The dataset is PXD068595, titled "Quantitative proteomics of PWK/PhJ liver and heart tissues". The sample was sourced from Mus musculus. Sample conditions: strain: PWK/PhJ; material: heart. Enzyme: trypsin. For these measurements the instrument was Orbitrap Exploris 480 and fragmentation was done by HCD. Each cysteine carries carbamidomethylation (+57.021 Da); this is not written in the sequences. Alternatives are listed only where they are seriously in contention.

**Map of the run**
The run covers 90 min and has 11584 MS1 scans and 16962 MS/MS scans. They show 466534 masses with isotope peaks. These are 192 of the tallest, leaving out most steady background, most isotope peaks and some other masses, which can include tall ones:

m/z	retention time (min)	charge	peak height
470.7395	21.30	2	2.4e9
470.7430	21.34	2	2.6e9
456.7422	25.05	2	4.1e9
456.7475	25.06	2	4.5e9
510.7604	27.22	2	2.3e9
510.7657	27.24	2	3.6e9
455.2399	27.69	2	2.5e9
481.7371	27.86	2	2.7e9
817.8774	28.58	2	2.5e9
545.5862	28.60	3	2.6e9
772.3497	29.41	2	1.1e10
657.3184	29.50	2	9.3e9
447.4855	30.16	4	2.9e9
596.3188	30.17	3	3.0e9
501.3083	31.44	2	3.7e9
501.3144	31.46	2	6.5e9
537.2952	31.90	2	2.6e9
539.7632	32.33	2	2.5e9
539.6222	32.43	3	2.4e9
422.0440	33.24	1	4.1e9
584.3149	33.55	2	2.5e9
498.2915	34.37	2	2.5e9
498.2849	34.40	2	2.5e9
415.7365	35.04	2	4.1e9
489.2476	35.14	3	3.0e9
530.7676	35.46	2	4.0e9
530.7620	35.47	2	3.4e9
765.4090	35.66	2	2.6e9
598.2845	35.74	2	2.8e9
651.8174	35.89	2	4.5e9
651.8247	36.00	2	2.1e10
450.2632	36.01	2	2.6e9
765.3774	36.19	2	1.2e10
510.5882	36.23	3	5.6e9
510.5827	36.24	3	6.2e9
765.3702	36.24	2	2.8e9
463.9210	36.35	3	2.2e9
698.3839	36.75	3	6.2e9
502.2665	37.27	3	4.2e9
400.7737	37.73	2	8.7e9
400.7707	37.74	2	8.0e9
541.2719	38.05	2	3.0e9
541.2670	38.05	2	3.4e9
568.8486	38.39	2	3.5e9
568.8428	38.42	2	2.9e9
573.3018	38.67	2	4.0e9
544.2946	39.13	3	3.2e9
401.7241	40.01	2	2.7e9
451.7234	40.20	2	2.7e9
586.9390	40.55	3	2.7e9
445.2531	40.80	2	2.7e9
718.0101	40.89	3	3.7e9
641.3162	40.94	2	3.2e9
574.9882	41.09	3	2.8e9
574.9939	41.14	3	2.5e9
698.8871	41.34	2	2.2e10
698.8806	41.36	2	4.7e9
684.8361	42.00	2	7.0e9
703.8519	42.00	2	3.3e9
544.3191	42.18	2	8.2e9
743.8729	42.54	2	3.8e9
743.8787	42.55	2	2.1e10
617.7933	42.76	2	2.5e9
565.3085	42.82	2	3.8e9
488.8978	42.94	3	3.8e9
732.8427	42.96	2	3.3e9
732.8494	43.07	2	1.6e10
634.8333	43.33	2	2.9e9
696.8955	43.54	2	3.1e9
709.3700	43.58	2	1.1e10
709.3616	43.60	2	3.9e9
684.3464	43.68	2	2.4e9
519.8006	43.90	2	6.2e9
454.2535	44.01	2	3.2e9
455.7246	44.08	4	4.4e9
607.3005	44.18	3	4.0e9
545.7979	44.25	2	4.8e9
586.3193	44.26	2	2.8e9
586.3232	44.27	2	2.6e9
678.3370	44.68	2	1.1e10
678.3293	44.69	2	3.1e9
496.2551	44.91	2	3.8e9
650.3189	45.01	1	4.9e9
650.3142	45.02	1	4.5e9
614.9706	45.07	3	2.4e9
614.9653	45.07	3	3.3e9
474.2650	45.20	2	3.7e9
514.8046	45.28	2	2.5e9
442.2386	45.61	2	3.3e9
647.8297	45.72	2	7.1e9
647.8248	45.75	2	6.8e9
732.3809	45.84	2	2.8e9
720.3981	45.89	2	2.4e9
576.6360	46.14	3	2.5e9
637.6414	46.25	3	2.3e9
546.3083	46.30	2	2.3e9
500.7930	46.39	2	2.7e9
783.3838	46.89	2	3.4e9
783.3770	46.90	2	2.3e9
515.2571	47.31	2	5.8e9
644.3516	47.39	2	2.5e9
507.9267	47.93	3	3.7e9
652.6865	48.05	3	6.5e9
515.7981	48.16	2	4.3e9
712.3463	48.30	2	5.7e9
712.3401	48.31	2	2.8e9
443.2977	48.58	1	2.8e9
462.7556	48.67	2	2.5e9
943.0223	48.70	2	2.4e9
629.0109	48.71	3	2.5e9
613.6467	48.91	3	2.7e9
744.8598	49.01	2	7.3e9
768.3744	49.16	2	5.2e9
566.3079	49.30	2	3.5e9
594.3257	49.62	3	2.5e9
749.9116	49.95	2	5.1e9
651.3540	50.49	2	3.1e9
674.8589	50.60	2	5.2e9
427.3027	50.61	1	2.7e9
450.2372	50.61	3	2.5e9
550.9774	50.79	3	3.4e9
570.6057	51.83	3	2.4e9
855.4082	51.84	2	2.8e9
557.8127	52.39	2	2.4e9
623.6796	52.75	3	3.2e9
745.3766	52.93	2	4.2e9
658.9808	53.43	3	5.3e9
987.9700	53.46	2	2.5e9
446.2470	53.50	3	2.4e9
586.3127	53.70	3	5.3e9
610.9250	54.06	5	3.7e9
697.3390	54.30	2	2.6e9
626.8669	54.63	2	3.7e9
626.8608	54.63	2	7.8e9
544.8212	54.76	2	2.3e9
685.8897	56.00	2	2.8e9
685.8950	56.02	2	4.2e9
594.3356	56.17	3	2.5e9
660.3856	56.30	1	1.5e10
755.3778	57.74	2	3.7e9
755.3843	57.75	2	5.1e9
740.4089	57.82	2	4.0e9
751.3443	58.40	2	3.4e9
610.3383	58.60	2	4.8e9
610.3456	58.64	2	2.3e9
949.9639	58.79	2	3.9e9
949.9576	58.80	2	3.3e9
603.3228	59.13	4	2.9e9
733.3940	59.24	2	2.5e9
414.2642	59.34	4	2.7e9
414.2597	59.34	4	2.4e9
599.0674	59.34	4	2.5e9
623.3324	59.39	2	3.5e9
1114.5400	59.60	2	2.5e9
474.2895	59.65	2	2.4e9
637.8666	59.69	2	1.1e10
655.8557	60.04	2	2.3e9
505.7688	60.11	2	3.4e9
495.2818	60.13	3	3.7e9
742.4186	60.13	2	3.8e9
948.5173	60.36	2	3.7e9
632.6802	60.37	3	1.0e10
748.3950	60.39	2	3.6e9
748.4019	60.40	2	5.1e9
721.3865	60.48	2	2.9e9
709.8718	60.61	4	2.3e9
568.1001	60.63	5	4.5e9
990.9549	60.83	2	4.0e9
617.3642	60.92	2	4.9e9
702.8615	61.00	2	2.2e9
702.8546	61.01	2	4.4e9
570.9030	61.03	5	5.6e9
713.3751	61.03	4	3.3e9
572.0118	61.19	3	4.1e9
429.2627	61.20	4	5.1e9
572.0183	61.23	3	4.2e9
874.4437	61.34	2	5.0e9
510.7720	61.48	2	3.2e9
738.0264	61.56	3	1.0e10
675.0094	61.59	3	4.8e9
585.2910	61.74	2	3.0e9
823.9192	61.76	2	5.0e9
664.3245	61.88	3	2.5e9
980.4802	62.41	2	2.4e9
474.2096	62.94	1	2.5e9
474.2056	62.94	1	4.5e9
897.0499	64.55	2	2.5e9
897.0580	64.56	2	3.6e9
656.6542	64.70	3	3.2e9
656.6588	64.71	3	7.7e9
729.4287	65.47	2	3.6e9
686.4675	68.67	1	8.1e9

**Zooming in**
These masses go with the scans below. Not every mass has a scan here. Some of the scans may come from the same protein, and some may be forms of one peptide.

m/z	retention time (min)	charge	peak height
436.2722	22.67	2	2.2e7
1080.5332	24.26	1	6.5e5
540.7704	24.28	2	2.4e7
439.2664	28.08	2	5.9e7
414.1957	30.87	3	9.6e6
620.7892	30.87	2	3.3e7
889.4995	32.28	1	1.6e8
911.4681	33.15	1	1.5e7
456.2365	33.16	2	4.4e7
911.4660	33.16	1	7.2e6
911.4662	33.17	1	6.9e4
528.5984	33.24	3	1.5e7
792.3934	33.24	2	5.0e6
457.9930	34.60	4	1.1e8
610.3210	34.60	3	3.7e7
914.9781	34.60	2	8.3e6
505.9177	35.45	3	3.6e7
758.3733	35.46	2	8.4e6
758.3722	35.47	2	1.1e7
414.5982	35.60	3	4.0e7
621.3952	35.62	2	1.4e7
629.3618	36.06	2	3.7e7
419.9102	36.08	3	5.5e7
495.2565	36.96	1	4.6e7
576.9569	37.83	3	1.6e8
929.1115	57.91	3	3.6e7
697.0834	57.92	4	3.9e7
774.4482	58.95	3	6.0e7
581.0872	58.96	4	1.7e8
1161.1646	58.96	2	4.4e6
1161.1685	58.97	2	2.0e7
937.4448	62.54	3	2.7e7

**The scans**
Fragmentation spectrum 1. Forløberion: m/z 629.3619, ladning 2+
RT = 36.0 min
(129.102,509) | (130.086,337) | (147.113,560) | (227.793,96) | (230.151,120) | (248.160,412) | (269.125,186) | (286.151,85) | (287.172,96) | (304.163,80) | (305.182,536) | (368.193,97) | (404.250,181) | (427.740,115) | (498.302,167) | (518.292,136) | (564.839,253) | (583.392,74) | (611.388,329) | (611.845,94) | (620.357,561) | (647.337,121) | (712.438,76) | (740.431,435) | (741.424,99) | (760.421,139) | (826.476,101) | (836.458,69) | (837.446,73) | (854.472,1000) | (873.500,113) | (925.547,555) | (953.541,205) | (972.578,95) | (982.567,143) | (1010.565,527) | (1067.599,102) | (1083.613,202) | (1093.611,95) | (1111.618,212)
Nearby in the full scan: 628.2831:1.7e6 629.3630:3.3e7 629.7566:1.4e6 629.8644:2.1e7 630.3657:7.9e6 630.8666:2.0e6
Peptide: ERVIIENVGTK
Conf.: very strong
What each peak is:
y1-H2O 129.102
y1-NH3 130.086
y1 147.113
y2-H2O 230.151
y2 248.160
b2-NH3 269.125
b2 286.151
y3-H2O 287.172
y3 305.182
b3-NH3 368.193
y4 404.250
b7++ 427.740
b4 498.302
y5 518.292
y10++ 564.839
a5 583.392
b5 611.388
p-H2O++ 620.357
y6 647.337
a6 712.438
b6 740.431
y7 760.421
a7 826.476
b7-H2O 836.458
b7-NH3 837.446
b7 854.472
y8 873.500
a8 925.547
b8 953.541
y9 972.578
a9 982.567
b9 1010.565
a10 1083.613
b10 1111.618

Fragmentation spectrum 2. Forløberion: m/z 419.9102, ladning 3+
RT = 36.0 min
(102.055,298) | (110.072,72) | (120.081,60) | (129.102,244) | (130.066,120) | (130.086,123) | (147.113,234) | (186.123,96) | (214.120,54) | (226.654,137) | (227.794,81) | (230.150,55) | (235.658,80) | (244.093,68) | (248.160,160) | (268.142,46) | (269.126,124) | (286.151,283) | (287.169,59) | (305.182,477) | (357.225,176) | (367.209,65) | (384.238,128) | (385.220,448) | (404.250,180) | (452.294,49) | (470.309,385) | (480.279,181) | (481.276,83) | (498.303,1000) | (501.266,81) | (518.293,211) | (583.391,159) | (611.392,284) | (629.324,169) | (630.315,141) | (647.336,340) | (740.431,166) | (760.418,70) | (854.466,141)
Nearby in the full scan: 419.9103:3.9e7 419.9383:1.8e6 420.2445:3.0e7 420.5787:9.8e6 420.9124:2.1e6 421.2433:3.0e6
Same neutral mass as scan 1, in a different charge state and at about the same time. Shared peaks include scan 1's b7, y1, y2, y3, y4, y5, y6 and y7.
Peptide: ERVIIENVGTK
Conf.: very strong
What each peak is:
a1 102.055
y1-H2O 129.102
y1-NH3 130.086
y1 147.113
int NV-CO 186.123
int NV 214.120
y2-H2O 230.150
int EN 244.093
y2 248.160
b2-H2O 268.142
b2-NH3 269.126
b2 286.151
y3-H2O 287.169
y3 305.182
a3 357.225
b3-H2O 367.209
b3 385.220
y4 404.250
a4 470.309
b4-NH3 481.276
b4 498.303
y5-NH3 501.266
y5 518.293
a5 583.391
b5 611.392
y6-H2O 629.324
y6-NH3 630.315
y6 647.336
b6 740.431
y7 760.418
b7 854.466

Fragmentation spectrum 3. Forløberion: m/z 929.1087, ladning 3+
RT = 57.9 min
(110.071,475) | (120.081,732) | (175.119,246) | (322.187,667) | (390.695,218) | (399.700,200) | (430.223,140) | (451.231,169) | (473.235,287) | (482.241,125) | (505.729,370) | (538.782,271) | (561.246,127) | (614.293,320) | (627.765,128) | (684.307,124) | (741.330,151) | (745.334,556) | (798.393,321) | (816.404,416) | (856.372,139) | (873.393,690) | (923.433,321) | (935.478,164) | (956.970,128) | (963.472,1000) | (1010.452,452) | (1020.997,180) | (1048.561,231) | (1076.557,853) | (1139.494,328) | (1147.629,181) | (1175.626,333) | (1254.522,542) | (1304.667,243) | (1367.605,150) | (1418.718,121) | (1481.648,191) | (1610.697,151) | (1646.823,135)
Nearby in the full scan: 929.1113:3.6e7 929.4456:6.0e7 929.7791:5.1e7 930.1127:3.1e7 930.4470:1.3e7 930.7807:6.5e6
Peptide: RLCPTTSFLVENLDEHQMYEFR
Conf.: very strong
What each peak is:
Imm-H 110.071
Imm-F 120.081
y1 175.119
y2 322.187
b7-H2O++ 399.700
b3 430.223
y3 451.231
b8-H2O++ 473.235
b8++ 482.241
y7++ 505.729
b9++ 538.782
y8-H2O++ 561.246
y4 614.293
y9++ 627.765
y10++ 684.307
y11++ 741.330
y5 745.334
b7-H2O 798.393
b7 816.404
y6-NH3 856.372
y6 873.393
p-NH3+++ 923.433
a8 935.478
b16++ 956.970
b8 963.472
y7 1010.452
b17++ 1020.997
a9 1048.561
b9 1076.557
y8 1139.494
a10 1147.629
b10 1175.626
y9 1254.522
b11 1304.667
y10 1367.605
b12 1418.718
y11 1481.648
y12 1610.697
b14 1646.823

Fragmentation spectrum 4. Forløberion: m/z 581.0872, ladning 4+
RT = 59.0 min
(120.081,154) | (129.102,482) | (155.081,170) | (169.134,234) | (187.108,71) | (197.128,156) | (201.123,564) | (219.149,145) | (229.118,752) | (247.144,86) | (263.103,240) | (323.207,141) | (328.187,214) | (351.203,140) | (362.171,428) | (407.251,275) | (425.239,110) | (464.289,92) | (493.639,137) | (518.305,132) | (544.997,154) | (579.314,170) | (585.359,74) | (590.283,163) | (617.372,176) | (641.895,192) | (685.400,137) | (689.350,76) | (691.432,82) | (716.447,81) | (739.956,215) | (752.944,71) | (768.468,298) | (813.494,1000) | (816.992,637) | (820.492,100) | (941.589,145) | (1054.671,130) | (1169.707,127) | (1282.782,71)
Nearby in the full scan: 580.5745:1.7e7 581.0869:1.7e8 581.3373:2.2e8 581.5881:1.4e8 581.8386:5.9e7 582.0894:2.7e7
Peptide: VEVFDVPGPVLDLKPVVTNRK
Conf.: very strong
What each peak is:
Imm-F 120.081
y1-H2O 129.102
int PG 155.081
int VP-CO 169.134
int VP 197.128
a2 201.123
int VF-CO 219.149
b2 229.118
int VF 247.144
int FD 263.103
b3 328.187
int VPGP 351.203
int VFD 362.171
y7++ 407.251
int PVLD 425.239
int PGPVL 464.289
y13+++ 493.639
y4 518.305
y15+++ 544.997
int PGPVLD 579.314
y10++ 585.359
b5 590.283
y5 617.372
y11++ 641.895
b6 689.350
y12++ 691.432
y6 716.447
y13++ 739.956
y14++ 768.468
y7 813.494
y15++ 816.992
y8 941.589
y9 1054.671
y10 1169.707
y11 1282.782

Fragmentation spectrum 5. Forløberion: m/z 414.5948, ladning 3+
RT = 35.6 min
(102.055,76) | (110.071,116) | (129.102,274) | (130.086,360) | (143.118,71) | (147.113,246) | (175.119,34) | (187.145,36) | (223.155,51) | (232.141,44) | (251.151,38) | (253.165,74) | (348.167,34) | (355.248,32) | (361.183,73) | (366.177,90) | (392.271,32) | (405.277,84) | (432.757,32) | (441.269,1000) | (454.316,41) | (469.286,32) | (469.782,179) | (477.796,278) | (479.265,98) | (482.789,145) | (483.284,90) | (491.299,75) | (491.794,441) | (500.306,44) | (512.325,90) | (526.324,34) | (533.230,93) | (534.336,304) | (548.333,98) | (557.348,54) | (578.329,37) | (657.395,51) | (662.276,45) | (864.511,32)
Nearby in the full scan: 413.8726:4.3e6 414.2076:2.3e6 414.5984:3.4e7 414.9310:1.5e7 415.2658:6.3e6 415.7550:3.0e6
Peptide: LRLAVRGDTIK
Conf.: very strong
What each peak is:
y1-H2O 129.102
y1-NH3 130.086
y1 147.113
b2-NH3 253.165
b6++ 355.248
b8-NH3++ 432.757
b8++ 441.269
b4 454.316
y9-H2O++ 477.796
b9-H2O++ 482.789
b9-NH3++ 483.284
b9++ 491.794
b10++ 548.333
b8-NH3 864.511

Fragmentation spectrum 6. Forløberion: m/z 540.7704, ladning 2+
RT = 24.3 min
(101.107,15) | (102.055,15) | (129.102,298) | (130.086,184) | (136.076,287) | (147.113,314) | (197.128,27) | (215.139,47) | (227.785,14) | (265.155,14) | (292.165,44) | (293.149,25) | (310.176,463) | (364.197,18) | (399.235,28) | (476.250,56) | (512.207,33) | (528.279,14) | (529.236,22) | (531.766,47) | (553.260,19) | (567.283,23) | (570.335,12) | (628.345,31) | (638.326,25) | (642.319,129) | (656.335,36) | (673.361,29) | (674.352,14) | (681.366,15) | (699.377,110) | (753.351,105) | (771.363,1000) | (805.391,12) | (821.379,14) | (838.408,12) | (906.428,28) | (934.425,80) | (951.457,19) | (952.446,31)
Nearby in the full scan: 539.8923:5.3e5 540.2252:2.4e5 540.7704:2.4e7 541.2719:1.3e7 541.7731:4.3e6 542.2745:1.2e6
Peptide: EIREGADYK
Conf.: very strong
What each peak is:
Imm-K 101.107
a1 102.055
y1-H2O 129.102
y1-NH3 130.086
Imm-Y 136.076
y1 147.113
a2 215.139
y2-H2O 292.165
b5++ 293.149
y2 310.176
b3 399.235
y8++ 476.250
b4 528.279
p-H2O++ 531.766
y5 553.260
b5-H2O 567.283
a6 628.345
b6-H2O 638.326
b6 656.335
b7-H2O 753.351
b7 771.363
y7-NH3 821.379
y7 838.408
a8 906.428
b8 934.425

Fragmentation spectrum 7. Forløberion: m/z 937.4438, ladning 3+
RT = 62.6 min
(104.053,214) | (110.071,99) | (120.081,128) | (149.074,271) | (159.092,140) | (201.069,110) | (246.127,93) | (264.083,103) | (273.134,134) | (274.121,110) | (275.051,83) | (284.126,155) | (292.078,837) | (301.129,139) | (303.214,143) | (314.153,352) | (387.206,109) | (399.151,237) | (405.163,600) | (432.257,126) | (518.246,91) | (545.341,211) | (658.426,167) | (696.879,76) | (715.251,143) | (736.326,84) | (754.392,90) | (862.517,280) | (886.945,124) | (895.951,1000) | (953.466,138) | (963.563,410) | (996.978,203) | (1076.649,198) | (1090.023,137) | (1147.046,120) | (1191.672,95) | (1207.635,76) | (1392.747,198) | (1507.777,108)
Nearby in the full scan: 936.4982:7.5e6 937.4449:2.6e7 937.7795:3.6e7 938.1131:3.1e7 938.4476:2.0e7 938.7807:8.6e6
Peptide: MCLLNWSDPADDGGSDITGFIIERK
Conf.: very strong
What each peak is:
Imm-M 104.053
Imm-F 120.081
Imm-W 159.092
int CL-CO 246.127
a2 264.083
int NW-CO 273.134
int CL 274.121
int DPA 284.126
b2 292.078
int NW 301.129
y2 303.214
int CLL 387.206
int DPAD 399.151
b3 405.163
y3 432.257
b4 518.246
y4 545.341
y5 658.426
y13++ 696.879
y14++ 754.392
y7 862.517
y17-H2O++ 886.945
y17++ 895.951
y18++ 953.466
y8 963.563
y19++ 996.978
y9 1076.649
y20++ 1090.023
y21++ 1147.046
y10 1191.672
y13 1392.747
y14 1507.777

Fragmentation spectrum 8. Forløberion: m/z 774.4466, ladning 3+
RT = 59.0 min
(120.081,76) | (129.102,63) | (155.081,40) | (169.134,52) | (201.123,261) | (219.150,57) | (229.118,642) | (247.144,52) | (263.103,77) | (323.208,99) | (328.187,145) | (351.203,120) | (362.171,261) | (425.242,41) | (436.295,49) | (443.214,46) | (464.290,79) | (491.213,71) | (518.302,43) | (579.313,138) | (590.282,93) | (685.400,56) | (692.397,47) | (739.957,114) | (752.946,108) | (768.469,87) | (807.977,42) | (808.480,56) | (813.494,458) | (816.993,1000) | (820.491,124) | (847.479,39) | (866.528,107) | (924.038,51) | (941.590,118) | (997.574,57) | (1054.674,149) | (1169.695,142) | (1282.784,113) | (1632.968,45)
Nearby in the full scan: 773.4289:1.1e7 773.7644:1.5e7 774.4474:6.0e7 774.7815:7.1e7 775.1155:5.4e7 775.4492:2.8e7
The same neutral mass as scan 4, in a different charge state and at about the same time. Shared peaks include scan 4's y7, y8, y9, y10, y11, y13++, y14++ and y15++.
Peptide: VEVFDVPGPVLDLKPVVTNRK
Conf.: very strong
What each peak is:
Imm-F 120.081
y1-H2O 129.102
int PG 155.081
a2 201.123
int VF-CO 219.150
b2 229.118
int VF 247.144
int FD 263.103
b3 328.187
int VPGP 351.203
int VFD 362.171
int PVLD 425.242
int PGPVL 464.290
int EVFD 491.213
y4 518.302
int PGPVLD 579.313
b5 590.282
y13++ 739.957
y14++ 768.469
y15-NH3++ 808.480
y7 813.494
y15++ 816.993
y16++ 866.528
y17++ 924.038
y8 941.590
y18++ 997.574
y9 1054.674
y10 1169.695
y11 1282.784
y15 1632.968

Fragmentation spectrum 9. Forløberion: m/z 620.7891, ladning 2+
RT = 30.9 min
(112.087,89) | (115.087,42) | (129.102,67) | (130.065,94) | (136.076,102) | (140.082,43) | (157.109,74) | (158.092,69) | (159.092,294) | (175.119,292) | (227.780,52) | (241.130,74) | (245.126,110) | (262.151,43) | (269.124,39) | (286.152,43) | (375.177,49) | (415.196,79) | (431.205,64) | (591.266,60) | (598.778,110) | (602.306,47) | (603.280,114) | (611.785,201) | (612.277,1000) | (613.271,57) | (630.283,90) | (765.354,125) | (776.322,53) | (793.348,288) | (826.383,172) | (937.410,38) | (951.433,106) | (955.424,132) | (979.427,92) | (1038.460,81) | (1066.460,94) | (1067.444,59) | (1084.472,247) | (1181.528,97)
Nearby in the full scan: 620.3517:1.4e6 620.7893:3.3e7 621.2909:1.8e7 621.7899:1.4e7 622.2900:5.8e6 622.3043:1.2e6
Peptide: REEGGTYWSR
Conf.: very strong
What each peak is:
Imm-R-NH3 112.087
Imm-Y 136.076
y1-H2O 157.109
y1-NH3 158.092
Imm-W 159.092
y1 175.119
y2-NH3 245.126
y2 262.151
b2-NH3 269.124
b2 286.152
b3 415.196
y3-NH3 431.205
p-H2O++ 611.785
p-NH3++ 612.277
b6 630.283
a7 765.354
b7-NH3 776.322
b7 793.348
y7 826.383
y8-H2O 937.410
a8 951.433
y8 955.424
b8 979.427
a9 1038.460
b9 1066.460
y9-NH3 1067.444
y9 1084.472

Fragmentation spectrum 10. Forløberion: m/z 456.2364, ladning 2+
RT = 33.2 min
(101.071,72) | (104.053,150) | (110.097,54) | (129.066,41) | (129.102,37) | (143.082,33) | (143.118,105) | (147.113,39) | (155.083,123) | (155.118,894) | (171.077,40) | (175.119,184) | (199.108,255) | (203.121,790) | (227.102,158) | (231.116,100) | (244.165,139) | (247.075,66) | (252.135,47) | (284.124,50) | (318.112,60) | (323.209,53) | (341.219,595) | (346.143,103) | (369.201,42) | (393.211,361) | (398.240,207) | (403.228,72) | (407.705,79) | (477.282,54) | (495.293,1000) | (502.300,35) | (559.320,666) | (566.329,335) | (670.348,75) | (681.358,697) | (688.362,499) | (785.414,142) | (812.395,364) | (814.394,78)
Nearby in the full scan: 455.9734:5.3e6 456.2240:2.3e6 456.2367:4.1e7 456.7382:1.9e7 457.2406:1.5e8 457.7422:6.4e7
Peptide: VMDAPGPPK
Conf.: very strong
What each peak is:
Imm-M 104.053
y1-H2O 129.102
y1 147.113
int PG 155.083
a2 203.121
b2 231.116
y2 244.165
int MD 247.075
int PGP 252.135
int DAP 284.124
int MDA 318.112
y3-H2O 323.209
y3 341.219
b3 346.143
y4 398.240
y5 495.293
y6 566.329
y7 681.358
y8 812.395

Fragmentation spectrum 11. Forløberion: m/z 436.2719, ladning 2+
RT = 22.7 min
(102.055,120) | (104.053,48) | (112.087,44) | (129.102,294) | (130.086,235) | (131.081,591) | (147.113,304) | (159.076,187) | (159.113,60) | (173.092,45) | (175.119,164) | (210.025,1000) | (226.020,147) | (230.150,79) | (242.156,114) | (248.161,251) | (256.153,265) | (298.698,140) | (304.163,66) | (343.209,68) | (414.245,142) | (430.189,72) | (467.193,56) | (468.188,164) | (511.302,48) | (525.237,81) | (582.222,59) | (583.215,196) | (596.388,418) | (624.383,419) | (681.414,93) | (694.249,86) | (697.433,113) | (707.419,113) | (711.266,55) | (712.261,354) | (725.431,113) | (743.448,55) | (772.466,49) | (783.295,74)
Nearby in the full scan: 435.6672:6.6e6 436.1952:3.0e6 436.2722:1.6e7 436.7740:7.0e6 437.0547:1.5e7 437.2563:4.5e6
Peptide: VSRAPITK
Conf.: very strong
What each peak is:
Imm-R-NH3 112.087
y1-H2O 129.102
y1-NH3 130.086
y1 147.113
a2 159.113
y2-H2O 230.150
y2 248.161
b5++ 256.153
b3 343.209
b4 414.245
b5 511.302
a6 596.388
b6 624.383
a7 697.433
b7-H2O 707.419
b7 725.431
y7 772.466

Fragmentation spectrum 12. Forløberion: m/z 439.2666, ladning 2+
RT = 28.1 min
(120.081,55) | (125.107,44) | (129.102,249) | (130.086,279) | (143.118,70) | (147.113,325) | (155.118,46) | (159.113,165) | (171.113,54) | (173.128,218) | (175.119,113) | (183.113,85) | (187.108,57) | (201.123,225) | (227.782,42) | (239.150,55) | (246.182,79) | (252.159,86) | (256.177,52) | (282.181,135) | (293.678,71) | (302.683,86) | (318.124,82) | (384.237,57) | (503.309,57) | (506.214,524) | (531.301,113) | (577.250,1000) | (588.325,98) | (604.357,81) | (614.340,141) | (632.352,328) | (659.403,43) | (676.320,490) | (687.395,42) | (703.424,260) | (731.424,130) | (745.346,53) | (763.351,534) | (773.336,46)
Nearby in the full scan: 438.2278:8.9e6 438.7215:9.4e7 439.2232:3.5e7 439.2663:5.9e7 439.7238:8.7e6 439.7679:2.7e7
Peptide: VRQFTVK
Conf.: very strong
What each peak is:
Imm-F 120.081
y1-H2O 129.102
y1-NH3 130.086
y1 147.113
b2-NH3 239.150
y2 246.182
b2 256.177
b3 384.237
a4 503.309
b4 531.301
a5 604.357
b5-H2O 614.340
b5 632.352
a6 703.424
b6 731.424

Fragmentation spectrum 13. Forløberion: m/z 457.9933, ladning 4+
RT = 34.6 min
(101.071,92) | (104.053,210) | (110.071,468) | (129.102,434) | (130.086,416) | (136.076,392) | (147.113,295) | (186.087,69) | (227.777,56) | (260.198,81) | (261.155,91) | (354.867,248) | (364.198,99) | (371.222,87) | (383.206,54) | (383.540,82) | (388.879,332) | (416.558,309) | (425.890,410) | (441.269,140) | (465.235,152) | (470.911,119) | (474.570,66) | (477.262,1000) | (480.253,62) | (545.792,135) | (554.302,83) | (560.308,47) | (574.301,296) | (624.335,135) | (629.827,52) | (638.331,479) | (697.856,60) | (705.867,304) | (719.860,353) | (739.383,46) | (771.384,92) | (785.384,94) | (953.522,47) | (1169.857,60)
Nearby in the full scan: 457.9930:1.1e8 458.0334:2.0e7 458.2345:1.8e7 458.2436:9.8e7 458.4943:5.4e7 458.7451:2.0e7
Peptide: IRDSLRPDHGQYMIK
Conf.: very strong
What each peak is:
Imm-Q 101.071
Imm-M 104.053
Imm-H 110.071
y1-H2O 129.102
y1-NH3 130.086
Imm-Y 136.076
y1 147.113
int GQ 186.087
y2 260.198
b9+++ 364.198
b6++ 371.222
b10+++ 383.206
b11+++ 425.890
b8++ 477.262
b12+++ 480.253
b9++ 545.792
y4 554.302
b10++ 574.301
b11-NH3++ 629.827
b11++ 638.331
b12++ 719.860
y6 739.383
y13-H2O++ 771.384
b13++ 785.384
b8 953.522

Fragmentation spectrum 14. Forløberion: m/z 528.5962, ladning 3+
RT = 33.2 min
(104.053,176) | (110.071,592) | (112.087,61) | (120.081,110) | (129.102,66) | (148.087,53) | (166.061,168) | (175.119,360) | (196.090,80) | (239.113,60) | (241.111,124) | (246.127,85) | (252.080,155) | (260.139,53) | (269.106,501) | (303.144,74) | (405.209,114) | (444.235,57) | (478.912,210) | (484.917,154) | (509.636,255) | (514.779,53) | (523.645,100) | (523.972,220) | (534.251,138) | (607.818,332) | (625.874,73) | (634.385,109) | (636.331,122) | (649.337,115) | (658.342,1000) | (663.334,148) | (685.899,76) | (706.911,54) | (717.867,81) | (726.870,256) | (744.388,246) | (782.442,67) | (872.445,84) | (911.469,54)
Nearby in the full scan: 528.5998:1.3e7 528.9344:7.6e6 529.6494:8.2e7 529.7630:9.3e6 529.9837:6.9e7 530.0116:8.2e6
Peptide: MHTWRQPIETER
Conf.: very strong
What each peak is:
Imm-M 104.053
Imm-H 110.071
Imm-R-NH3 112.087
y1 175.119
int HT 239.113
a2 241.111
b2 269.106
y3 405.209
int TWR 444.235
y11+++ 484.917
y8++ 514.779
y4 534.251
y9++ 607.818
y10-H2O++ 649.337
y10++ 658.342
y11-H2O++ 717.867
y11++ 726.870
y6 744.388
y7 872.445

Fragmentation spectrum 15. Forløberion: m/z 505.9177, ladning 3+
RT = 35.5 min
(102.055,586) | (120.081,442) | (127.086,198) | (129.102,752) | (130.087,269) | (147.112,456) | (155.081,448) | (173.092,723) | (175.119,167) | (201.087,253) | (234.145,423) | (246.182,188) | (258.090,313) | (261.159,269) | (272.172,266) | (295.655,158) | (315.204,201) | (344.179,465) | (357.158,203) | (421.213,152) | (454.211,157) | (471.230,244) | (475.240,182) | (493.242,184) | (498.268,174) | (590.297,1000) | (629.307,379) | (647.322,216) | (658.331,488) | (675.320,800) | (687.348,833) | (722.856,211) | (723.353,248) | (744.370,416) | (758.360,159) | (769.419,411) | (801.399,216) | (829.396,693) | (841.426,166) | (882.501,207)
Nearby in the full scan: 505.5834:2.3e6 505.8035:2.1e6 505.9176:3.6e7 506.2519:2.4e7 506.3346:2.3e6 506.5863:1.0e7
Peptide: AENRFGPGPPCVSK
Conf.: very strong
What each peak is:
Imm-E 102.055
Imm-F 120.081
int GP-CO 127.086
y1-H2O 129.102
y1-NH3 130.087
y1 147.112
int GP 155.081
a2 173.092
b2 201.087
y2 234.145
int PC 258.090
y5++ 295.655
y3-H2O 315.204
y6++ 344.179
int PCV 357.158
y8++ 421.213
int PPCV 454.211
b4 471.230
int NRFG 475.240
y4 493.242
y5 590.297
a6 647.322
y12++ 658.331
b6 675.320
y6 687.348
y13++ 722.856
y13++ iso1 723.353
y7 744.370
a8 801.399
b8 829.396
y8 841.426

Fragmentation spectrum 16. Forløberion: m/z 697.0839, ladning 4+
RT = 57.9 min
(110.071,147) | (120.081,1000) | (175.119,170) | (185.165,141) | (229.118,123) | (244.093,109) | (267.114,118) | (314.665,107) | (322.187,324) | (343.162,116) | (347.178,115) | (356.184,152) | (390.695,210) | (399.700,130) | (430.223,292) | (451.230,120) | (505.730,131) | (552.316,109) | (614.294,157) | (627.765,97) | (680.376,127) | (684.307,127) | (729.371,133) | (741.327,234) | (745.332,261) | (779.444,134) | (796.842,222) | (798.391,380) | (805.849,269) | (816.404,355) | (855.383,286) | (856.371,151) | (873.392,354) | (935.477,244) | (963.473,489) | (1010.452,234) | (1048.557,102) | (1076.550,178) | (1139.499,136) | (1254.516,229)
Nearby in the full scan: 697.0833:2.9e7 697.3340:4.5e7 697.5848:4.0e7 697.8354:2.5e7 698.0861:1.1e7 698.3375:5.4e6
Same neutral mass as scan 3, at another charge and at about the same time. Shared peaks include that scan's y6, y7, y7++, y8, y9, y9++, y10++ and y11++.
Peptide: RLCPTTSFLVENLDEHQMYEFR
Conf.: very strong
What each peak is:
Imm-H 110.071
Imm-F 120.081
y1 175.119
int VE 229.118
int EN 244.093
b5++ 314.665
y2 322.187
int VEN 343.162
b6-H2O++ 356.184
b7-H2O++ 399.700
b3 430.223
y3 451.230
y7++ 505.730
y4 614.294
y9++ 627.765
y10++ 684.307
b6 729.371
y11++ 741.327
y5 745.332
y12-H2O++ 796.842
b7-H2O 798.391
y12++ 805.849
b7 816.404
y13++ 855.383
y6-NH3 856.371
y6 873.392
a8 935.477
b8 963.473
y7 1010.452
a9 1048.557
b9 1076.550
y8 1139.499
y9 1254.516

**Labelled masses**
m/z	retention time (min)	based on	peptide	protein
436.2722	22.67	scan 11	VSRAPITK	Ttn
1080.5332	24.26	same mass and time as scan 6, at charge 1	EIREGADYK	Ttn
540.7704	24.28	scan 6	EIREGADYK	Ttn
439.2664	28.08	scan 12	VRQFTVK	Ttn
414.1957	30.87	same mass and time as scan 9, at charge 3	REEGGTYWSR	Ttn
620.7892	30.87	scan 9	REEGGTYWSR	Ttn
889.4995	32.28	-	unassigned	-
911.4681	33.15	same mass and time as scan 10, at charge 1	VMDAPGPPK	Ttn
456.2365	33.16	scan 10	VMDAPGPPK	Ttn
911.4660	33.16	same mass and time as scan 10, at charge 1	VMDAPGPPK	Ttn
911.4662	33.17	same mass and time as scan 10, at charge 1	VMDAPGPPK	Ttn
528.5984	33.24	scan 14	MHTWRQPIETER	Ttn
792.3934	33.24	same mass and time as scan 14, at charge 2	MHTWRQPIETER	Ttn
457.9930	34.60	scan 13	IRDSLRPDHGQYMIK	Ttn
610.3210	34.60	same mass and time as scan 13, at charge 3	IRDSLRPDHGQYMIK	Ttn
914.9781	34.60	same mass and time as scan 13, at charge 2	IRDSLRPDHGQYMIK	Ttn
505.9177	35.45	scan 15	AENRFGPGPPCVSK	Ttn
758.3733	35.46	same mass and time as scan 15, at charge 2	AENRFGPGPPCVSK	Ttn
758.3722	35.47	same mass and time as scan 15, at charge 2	AENRFGPGPPCVSK	Ttn
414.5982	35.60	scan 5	LRLAVRGDTIK	Ttn
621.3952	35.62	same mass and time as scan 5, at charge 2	LRLAVRGDTIK	Ttn
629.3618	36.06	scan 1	ERVIIENVGTK	Ttn
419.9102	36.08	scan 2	ERVIIENVGTK	Ttn
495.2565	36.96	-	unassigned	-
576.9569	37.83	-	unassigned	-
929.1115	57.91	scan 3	RLCPTTSFLVENLDEHQMYEFR	Ttn
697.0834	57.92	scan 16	RLCPTTSFLVENLDEHQMYEFR	Ttn
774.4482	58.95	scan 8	VEVFDVPGPVLDLKPVVTNRK	Ttn
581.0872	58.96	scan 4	VEVFDVPGPVLDLKPVVTNRK	Ttn
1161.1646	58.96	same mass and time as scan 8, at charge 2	VEVFDVPGPVLDLKPVVTNRK	Ttn
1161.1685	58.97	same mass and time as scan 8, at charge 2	VEVFDVPGPVLDLKPVVTNRK	Ttn
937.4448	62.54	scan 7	MCLLNWSDPADDGGSDITGFIIERK	Ttn

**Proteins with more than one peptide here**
- Scans 1, 2, 3, 4, 5, 6, 7, 8, 9, 10, 11, 12, 13, 14, 15 and 16: 13 peptides of Titin (Ttn, A2ASS6). These scans cover residues 16557-16571, 16668-16681, 16847-16862, 16937-16947, 16980-17025, 17029-17040, 17136-17157, 17188-17198, 17427-17444 and 17697-17705 of its 35213 residues.